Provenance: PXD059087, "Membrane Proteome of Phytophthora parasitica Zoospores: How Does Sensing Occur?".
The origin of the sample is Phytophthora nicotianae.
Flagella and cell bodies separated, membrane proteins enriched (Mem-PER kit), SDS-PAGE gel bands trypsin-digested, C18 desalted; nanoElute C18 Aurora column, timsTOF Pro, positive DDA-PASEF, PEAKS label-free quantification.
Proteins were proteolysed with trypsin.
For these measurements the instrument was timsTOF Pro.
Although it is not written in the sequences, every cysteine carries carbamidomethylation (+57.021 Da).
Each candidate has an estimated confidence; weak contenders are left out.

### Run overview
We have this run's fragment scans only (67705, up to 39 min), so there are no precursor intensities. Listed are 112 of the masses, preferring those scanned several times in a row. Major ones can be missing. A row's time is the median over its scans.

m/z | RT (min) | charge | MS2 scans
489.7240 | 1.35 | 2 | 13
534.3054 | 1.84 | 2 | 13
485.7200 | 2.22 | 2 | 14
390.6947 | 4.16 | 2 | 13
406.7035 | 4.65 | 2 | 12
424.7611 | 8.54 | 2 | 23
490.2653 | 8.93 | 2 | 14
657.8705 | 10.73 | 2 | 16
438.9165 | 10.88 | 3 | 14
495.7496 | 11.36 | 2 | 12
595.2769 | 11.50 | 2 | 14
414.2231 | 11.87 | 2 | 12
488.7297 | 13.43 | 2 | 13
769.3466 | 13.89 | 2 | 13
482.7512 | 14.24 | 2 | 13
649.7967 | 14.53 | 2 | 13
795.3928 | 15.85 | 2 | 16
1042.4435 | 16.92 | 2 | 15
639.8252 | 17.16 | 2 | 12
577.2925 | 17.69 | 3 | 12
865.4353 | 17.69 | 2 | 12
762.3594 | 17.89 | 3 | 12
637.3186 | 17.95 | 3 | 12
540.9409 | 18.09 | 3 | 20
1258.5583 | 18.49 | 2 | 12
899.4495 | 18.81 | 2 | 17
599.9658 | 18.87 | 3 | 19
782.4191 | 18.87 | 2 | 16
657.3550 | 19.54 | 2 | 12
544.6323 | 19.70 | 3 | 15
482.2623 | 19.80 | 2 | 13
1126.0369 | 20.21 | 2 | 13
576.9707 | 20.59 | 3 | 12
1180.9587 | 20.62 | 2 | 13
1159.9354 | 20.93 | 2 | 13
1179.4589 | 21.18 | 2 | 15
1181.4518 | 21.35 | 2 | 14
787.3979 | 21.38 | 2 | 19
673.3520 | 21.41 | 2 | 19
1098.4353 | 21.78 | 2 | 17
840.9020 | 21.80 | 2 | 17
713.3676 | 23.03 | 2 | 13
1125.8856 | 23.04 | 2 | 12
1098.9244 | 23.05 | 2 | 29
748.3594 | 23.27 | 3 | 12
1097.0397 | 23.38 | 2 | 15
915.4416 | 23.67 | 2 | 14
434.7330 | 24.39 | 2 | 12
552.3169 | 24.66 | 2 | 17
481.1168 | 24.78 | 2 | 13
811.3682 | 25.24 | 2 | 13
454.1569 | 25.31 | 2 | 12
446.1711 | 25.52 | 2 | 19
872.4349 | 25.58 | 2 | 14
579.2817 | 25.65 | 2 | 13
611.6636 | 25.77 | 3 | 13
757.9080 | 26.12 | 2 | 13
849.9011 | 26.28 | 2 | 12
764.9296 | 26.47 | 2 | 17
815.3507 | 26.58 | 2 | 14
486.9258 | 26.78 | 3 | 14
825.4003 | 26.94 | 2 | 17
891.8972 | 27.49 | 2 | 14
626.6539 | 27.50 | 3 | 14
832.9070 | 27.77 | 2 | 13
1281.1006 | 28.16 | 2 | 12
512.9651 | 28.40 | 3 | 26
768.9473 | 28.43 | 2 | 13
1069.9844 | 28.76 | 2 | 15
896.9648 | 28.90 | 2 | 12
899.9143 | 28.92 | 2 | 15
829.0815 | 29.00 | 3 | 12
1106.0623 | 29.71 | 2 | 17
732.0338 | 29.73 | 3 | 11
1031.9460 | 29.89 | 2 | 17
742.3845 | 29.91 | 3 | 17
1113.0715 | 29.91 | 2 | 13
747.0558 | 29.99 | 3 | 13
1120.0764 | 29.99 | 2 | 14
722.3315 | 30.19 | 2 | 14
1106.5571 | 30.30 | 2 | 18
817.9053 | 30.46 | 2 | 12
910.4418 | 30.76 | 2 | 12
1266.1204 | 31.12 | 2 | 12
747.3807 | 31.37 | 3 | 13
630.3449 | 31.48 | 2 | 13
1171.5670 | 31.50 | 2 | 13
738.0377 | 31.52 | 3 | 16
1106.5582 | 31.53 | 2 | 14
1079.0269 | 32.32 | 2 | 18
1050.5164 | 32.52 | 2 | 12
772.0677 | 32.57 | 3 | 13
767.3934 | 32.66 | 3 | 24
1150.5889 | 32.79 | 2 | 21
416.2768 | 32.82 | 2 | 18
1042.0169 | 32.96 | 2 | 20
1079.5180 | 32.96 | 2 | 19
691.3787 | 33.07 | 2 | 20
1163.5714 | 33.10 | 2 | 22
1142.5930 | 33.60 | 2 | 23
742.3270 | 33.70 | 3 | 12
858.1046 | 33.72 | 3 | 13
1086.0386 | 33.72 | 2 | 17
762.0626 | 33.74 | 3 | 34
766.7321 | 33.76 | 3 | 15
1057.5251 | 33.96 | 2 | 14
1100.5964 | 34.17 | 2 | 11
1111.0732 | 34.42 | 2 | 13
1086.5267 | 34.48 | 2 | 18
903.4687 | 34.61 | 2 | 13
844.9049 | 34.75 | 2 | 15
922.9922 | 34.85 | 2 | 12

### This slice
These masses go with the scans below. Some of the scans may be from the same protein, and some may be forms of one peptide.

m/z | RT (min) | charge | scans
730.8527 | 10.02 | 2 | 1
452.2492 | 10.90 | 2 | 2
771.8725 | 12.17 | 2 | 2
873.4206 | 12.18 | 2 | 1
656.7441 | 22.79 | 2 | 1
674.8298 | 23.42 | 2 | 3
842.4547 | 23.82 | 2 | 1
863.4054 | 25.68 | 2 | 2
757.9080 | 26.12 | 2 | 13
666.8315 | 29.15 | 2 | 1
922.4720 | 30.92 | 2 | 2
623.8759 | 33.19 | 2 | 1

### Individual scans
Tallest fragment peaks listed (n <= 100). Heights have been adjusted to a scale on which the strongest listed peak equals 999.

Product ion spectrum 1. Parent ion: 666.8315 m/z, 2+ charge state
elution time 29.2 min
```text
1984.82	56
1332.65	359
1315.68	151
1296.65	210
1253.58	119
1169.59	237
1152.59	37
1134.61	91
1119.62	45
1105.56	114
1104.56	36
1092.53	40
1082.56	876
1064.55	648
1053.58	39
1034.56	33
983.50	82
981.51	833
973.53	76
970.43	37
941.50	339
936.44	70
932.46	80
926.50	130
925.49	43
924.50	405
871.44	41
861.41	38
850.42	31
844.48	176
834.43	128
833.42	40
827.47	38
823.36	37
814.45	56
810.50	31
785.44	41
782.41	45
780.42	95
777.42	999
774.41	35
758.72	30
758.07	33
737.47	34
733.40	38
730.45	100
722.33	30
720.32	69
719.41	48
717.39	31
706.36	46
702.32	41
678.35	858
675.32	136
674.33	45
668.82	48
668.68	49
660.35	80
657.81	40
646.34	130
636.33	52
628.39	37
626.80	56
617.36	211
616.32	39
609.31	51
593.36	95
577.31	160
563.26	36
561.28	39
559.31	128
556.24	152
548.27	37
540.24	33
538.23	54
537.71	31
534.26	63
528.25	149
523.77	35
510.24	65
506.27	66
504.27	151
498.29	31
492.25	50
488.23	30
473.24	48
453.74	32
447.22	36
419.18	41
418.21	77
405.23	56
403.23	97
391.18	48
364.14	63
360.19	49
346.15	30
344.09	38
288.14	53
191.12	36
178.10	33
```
Putative peptide: YSTGFVTADMIK
Chance of being right: 0.99
From: NADH-cytochrome b5 reductase (L915_11549, W2GJT2)
Peak assignments:
777.42  y7
1082.56  y10
678.35  y6
981.51  y9
1064.55  y10-H2O
924.50  y8
1332.65  prec
1169.59  y11
577.31  y5
556.24  b5
528.25  a5
506.27  y4
538.23  b5-H2O

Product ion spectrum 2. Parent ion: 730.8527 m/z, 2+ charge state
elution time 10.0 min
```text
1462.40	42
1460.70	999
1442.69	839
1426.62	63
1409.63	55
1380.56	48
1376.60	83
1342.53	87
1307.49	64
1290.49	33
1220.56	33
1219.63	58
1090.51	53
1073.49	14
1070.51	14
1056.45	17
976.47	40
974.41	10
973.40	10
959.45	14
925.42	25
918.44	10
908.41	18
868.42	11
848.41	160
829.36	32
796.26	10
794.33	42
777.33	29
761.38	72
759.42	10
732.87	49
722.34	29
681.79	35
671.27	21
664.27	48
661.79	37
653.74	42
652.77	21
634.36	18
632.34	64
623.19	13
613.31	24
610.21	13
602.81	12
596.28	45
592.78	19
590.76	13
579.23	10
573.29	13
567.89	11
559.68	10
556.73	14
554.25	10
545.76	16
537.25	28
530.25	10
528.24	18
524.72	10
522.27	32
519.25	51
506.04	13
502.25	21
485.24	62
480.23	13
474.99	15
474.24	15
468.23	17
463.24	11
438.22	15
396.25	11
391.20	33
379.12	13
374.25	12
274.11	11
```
Putative peptide: QLENQSELQSER
Chance of being right: 0.99
From: Uncharacterized protein (L914_04383, W2HAH5)
Peak assignments:
1460.70  prec
848.41  y7
761.38  y6
632.34  y5
485.24  b4
1090.51  y9
519.25  y4
976.47  y8
391.20  y3
829.36  b7
722.34  prec-NH3 2+
537.25  y9-NH3 2+
925.42  b8-NH3
545.76  y9 2+
1070.51  b9
1073.49  y9-NH3
959.45  y8-NH3
480.23  y8-NH3 2+

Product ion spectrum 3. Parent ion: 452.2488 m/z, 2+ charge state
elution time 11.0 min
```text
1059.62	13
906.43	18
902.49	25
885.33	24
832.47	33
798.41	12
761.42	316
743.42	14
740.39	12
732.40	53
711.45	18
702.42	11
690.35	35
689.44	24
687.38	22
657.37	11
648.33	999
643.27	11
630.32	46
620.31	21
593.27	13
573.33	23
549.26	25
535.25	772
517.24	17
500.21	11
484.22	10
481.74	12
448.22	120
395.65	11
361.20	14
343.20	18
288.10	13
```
Putative peptide: AAILSSADR
Chance of being right: 0.99
From: Uncharacterized protein (L914_04383, W2HAH5)
Peak assignments:
648.33  y6
535.25  y5
761.42  y7
448.22  y4
630.32  y6-H2O
517.24  y5-H2O

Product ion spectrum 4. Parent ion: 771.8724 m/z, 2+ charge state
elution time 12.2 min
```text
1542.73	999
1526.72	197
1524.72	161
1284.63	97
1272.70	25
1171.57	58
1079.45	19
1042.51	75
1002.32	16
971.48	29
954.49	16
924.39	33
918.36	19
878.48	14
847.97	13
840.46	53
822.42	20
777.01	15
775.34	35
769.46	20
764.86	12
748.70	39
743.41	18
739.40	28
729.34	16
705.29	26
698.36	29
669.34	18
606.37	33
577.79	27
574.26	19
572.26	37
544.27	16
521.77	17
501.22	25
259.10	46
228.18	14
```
Putative peptide: EEIEAMAANHSNVK
Chance of being right: 0.90
From: NADH-cytochrome b5 reductase (L915_11549, W2GJT2)
Peak assignments:
1542.73  prec
1284.63  y12
1042.51  y10
1171.57  y11
259.10  b2
572.26  b5
698.36  y6
971.48  y9
501.22  b4
822.42  y8-H2O
1079.45  b10-NH3
521.77  y10 2+

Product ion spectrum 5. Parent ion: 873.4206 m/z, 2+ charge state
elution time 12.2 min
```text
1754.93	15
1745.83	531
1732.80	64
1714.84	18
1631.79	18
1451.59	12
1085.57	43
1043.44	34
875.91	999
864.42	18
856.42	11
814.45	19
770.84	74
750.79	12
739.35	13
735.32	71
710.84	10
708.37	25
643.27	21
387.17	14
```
Putative peptide: NPSSSSTPSSPSSPTGLR
Chance of being right: 0.60
Also possible: none of these (0.40)
From: FYVE-type domain-containing protein (L914_08551, W2NFU6), if the peptide is right
Peak assignments:
1745.83  prec
1085.57  y11
643.27  b7-H2O
814.45  y8
864.42  prec-H2O 2+
1631.79  y17

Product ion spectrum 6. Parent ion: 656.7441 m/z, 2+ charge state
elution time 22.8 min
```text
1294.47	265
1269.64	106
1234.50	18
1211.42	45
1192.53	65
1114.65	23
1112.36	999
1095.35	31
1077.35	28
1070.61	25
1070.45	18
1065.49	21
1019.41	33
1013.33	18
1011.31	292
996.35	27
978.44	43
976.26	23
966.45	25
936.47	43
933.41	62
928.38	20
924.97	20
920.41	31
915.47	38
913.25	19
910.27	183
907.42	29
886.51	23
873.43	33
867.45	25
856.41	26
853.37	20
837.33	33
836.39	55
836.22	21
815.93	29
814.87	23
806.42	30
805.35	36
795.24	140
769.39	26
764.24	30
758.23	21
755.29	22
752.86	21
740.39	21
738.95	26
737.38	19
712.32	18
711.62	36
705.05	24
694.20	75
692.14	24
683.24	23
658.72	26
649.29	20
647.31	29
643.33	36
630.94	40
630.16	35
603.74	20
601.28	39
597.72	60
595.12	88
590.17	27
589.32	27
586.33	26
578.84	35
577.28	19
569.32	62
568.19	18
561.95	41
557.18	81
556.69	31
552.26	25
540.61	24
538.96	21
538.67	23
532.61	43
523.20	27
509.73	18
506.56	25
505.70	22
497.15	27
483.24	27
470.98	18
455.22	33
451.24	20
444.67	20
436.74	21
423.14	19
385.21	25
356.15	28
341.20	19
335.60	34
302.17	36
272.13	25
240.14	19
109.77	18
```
Putative peptide: unassigned

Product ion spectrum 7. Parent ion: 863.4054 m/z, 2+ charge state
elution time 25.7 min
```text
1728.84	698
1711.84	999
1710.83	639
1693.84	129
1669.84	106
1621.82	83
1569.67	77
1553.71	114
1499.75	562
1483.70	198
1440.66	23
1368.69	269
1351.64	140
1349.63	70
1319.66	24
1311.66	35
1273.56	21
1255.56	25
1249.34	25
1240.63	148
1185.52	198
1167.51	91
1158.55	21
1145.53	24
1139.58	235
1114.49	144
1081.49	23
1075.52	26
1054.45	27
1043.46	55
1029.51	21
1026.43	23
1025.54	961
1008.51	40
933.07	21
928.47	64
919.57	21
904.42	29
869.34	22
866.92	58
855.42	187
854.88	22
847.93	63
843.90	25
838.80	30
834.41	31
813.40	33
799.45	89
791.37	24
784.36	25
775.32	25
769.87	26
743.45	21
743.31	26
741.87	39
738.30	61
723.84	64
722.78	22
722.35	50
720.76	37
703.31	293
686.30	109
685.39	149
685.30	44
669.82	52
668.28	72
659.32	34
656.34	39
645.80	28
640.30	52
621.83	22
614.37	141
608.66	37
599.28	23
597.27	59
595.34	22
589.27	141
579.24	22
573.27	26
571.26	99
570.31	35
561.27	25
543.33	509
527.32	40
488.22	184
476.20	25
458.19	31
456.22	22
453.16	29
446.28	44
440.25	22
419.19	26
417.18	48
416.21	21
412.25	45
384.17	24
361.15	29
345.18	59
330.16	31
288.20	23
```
Putative peptide: no peptide assigned

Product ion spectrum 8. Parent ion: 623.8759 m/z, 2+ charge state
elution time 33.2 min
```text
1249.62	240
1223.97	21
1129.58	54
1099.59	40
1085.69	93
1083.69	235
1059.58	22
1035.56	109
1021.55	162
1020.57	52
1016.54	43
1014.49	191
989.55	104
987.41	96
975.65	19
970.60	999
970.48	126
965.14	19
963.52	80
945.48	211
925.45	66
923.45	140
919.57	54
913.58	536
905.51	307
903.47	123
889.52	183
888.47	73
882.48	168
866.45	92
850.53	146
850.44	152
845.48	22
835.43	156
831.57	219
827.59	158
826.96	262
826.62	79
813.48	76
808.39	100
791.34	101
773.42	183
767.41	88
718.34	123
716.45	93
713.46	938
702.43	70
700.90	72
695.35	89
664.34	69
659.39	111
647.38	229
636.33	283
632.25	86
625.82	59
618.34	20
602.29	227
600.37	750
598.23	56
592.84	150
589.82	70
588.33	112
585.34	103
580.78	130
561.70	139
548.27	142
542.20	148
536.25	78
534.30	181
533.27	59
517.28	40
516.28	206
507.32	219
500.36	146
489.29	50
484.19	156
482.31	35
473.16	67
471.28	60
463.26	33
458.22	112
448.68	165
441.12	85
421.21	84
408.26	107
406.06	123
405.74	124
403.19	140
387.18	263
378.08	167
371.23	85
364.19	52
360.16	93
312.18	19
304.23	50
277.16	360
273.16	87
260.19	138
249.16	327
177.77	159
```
Putative peptide: YLGSLLGPSVLK
Chance of being right: 0.99
From: Ras guanine nucleotide exchange factor F (AM587_10012443, A0A0W8D8N5)
Peak assignments:
970.60  y10
713.46  y7
600.37  y6
913.58  y9
277.16  b2
249.16  a2
1083.69  y11
647.38  b6
516.28  b5-H2O
534.30  b5
403.19  b4-H2O
260.19  y2
371.23  LGSL internal
421.21  b4
888.47  b9

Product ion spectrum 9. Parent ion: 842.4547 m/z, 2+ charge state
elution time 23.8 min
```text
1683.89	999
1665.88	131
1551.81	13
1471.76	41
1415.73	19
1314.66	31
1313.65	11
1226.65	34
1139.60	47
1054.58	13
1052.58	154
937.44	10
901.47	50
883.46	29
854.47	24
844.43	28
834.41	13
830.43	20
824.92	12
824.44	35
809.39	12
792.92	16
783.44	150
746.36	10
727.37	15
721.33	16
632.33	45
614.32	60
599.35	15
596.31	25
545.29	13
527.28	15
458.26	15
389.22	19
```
Putative peptide: VLGTSSSPTAPSPLVDR
Chance of being right: 0.99
From: Uncharacterized protein (L914_04383, W2HAH5)
Peak assignments:
1683.89  prec
1052.58  y10
783.44  y7
614.32  b7-H2O
901.47  b10
1139.60  y11
632.33  b7
1471.76  y15
1226.65  y12
883.46  b10-H2O
854.47  y8
830.43  b9
389.22  y3
792.92  y16 2+
527.28  b6-H2O
727.37  y15-H2O 2+
599.35  y5
458.26  b5
545.29  b6
1313.65  y13

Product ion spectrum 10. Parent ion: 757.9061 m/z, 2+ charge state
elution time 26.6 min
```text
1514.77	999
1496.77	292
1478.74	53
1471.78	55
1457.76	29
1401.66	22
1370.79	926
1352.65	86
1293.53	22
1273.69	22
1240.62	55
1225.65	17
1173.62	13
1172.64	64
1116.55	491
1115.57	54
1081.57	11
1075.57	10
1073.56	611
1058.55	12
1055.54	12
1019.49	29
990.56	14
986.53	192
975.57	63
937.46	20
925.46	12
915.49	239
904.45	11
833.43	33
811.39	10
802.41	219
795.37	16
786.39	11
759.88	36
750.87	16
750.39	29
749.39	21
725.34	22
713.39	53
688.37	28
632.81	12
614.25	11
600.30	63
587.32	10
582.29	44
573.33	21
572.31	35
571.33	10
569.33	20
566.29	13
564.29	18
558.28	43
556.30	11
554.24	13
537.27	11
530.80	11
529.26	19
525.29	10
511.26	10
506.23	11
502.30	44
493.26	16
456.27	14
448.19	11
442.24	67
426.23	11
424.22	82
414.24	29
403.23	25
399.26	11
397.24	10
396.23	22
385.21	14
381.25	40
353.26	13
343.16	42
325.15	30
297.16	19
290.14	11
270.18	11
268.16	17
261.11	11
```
Putative peptide: GSPTVSALNDAVIDR
Chance of being right: 0.90
From: Ras guanine nucleotide exchange factor F (AM587_10012443, A0A0W8D8N5)
Peak assignments:
1073.56  y10
915.49  y8
802.41  y7
986.53  y9
424.22  b5-H2O
442.24  b5
1172.64  y11
600.30  b7
713.39  b8
582.29  b7-H2O
502.30  y4
343.16  b4
325.15  b4-H2O
1457.76  y14
414.24  a5
688.37  y6
403.23  y3
1273.69  y12
749.39  prec-NH3 2+
573.33  y5
569.33  PTVSAL internal
529.26  b6
1225.65  b13
385.21  SPTV internal
1055.54  y10-H2O
511.26  b6-H2O

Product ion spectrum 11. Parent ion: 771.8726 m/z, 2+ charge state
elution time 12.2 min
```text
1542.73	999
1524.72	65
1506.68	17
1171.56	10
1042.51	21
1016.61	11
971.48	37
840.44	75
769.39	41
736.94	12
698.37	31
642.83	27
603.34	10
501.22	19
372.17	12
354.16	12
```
Same precursor as scan 4 and at about the same time. The peaks in common include that scan's b4, y6, y9, y10 and y11.
Putative peptide: EEIEAMAANHSNVK
Chance of being right: 0.99
From: NADH-cytochrome b5 reductase (L915_11549, W2GJT2)
Peak assignments:
1542.73  prec
840.44  y8
769.39  y7
971.48  y9
698.37  y6
642.83  y12 2+
1042.51  y10
501.22  b4
354.16  b3-H2O
372.17  b3
1171.56  y11

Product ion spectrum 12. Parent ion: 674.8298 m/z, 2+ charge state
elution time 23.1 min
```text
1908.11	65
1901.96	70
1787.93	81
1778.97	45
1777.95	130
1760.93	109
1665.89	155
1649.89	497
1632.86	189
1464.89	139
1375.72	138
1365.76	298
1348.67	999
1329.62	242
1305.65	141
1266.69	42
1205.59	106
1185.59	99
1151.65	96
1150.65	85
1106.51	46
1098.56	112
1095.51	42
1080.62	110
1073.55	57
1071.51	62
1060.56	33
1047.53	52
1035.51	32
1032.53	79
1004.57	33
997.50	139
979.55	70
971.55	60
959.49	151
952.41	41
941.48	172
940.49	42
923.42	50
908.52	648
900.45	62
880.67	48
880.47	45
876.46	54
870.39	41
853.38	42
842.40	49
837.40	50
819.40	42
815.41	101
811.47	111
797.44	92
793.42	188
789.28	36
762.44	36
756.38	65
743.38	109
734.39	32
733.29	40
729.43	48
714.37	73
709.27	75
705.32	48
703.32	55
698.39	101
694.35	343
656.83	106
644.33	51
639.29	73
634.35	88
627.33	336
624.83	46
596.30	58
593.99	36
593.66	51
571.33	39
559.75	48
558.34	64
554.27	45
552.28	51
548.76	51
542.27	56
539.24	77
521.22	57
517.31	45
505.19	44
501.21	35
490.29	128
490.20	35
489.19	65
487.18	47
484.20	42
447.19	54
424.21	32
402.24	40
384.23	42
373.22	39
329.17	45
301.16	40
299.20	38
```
Against scan 1, this peptide measures about 16.00 Da heavier. Shifted by that mass: that scan's y6 to 694.35, y7 to 793.42, y8 to 940.49, y9 to 997.50, y10 to 1098.56.
Putative peptide: YSTGFVTADM[Oxidation]IK
Chance of being right: 0.90
From: NADH-cytochrome b5 reductase (L915_11549, W2GJT2)
Peak assignments:
694.35  y6
793.42  y7
997.50  y9
1098.56  y10
1185.59  y11
940.49  y8

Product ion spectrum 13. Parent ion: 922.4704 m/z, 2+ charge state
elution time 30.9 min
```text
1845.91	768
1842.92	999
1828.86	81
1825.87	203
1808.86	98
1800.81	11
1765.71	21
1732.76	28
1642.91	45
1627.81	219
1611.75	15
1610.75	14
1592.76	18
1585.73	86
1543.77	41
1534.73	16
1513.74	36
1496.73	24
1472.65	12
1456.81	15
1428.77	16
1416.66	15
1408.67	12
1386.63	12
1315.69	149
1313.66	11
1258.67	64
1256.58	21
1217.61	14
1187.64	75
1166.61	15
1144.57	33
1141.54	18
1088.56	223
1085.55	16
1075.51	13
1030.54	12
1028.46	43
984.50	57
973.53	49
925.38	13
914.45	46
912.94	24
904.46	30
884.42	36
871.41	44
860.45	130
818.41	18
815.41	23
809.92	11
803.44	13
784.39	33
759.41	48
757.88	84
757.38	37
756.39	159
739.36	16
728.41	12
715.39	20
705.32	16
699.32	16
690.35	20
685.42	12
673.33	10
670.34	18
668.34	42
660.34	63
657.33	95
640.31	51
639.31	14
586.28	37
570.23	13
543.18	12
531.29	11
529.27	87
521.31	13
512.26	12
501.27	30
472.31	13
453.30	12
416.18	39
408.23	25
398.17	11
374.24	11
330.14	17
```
Putative peptide: SNVDLGAVDITVESTPAR
Chance of being right: 0.99
From: Ras guanine nucleotide exchange factor F (AM587_10012443, A0A0W8D8N5)
Peak assignments:
1088.56  y10
756.39  b8
1315.69  y13
860.45  y8
657.33  b7
529.27  b5
1187.64  y11
1258.67  y12
660.34  y6
984.50  b10
973.53  y9
759.41  y7
871.41  b9
416.18  b4
586.28  b6
739.36  b8-NH3
1085.55  b11
1428.77  y14
1166.61  b12-H2O
639.31  b7-H2O
531.29  y5
1313.66  b13
398.17  b4-H2O

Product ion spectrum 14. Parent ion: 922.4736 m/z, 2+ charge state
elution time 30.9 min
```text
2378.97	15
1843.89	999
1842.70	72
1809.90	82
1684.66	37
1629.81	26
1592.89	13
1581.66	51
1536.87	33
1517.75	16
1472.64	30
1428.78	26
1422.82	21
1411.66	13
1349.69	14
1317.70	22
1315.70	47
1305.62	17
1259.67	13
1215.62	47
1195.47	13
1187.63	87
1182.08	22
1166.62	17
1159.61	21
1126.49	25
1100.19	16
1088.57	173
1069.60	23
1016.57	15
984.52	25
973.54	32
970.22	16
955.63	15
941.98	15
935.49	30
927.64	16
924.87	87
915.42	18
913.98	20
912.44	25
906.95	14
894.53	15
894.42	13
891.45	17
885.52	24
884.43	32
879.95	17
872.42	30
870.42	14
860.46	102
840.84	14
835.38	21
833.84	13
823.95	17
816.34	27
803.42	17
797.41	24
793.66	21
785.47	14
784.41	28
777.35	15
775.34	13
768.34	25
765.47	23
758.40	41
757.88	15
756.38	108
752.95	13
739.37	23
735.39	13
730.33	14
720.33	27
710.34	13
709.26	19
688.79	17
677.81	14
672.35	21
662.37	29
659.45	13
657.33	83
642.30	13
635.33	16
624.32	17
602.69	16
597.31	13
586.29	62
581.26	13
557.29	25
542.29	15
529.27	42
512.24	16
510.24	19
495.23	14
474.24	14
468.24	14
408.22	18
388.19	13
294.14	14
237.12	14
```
The same precursor as scan 13 and at about the same time. Shared peaks include scan 13's b7, b10, y8, y9, y10, y11, y13 and y14.
Putative peptide: SNVDLGAVDITVESTPAR
Chance of being right: 0.90
From: Ras guanine nucleotide exchange factor F (AM587_10012443, A0A0W8D8N5)
Peak assignments:
1088.57  y10
860.46  y8
1187.63  y11
657.33  b7
586.29  b6
1315.70  y13
529.27  b5
973.54  y9
1428.78  y14
984.52  b10
739.37  b8-NH3
913.98  prec-NH3 2+
1166.62  b12-H2O
512.24  b5-NH3

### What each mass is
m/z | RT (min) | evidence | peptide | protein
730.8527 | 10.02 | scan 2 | QLENQSELQSER | Uncharacterized protein (W2HAH5)
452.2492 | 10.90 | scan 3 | AAILSSADR | Uncharacterized protein (W2HAH5)
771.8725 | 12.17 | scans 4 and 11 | EEIEAMAANHSNVK | NADH-cytochrome b5 reductase (W2GJT2)
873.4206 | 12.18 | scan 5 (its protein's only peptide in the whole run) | NPSSSSTPSSPSSPTGLR (uncertain) | FYVE-type domain-containing protein (W2NFU6), if the peptide is right (rests on one peptide)
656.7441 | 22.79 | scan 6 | unknown | -
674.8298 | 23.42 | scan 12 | YSTGFVTADM[Oxidation]IK | NADH-cytochrome b5 reductase (W2GJT2)
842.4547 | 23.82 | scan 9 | VLGTSSSPTAPSPLVDR | Uncharacterized protein (W2HAH5)
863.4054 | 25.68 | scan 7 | unknown | -
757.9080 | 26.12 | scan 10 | GSPTVSALNDAVIDR | Ras guanine nucleotide exchange factor F (A0A0W8D8N5)
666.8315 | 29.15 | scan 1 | YSTGFVTADMIK | NADH-cytochrome b5 reductase (W2GJT2)
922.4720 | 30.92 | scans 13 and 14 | SNVDLGAVDITVESTPAR | Ras guanine nucleotide exchange factor F (A0A0W8D8N5)
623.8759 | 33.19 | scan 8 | YLGSLLGPSVLK | Ras guanine nucleotide exchange factor F (A0A0W8D8N5)

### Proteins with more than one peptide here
- Scans 1, 4, 11 and 12: 2 peptides of NADH-cytochrome b5 reductase (L915_11549, W2GJT2). These scans cover residues 235-248 and 262-273 of its 315 residues.
- Scans 2, 3 and 9: 3 peptides of Uncharacterized protein (L914_04383, W2HAH5). These scans cover residues 15-31, 85-93 and 127-138 of its 176 residues.
- Scans 8, 10, 13 and 14: 3 peptides of Ras guanine nucleotide exchange factor F (AM587_10012443, A0A0W8D8N5). These scans cover residues 96-110, 117-128 and 1572-1589 of its 1601 residues.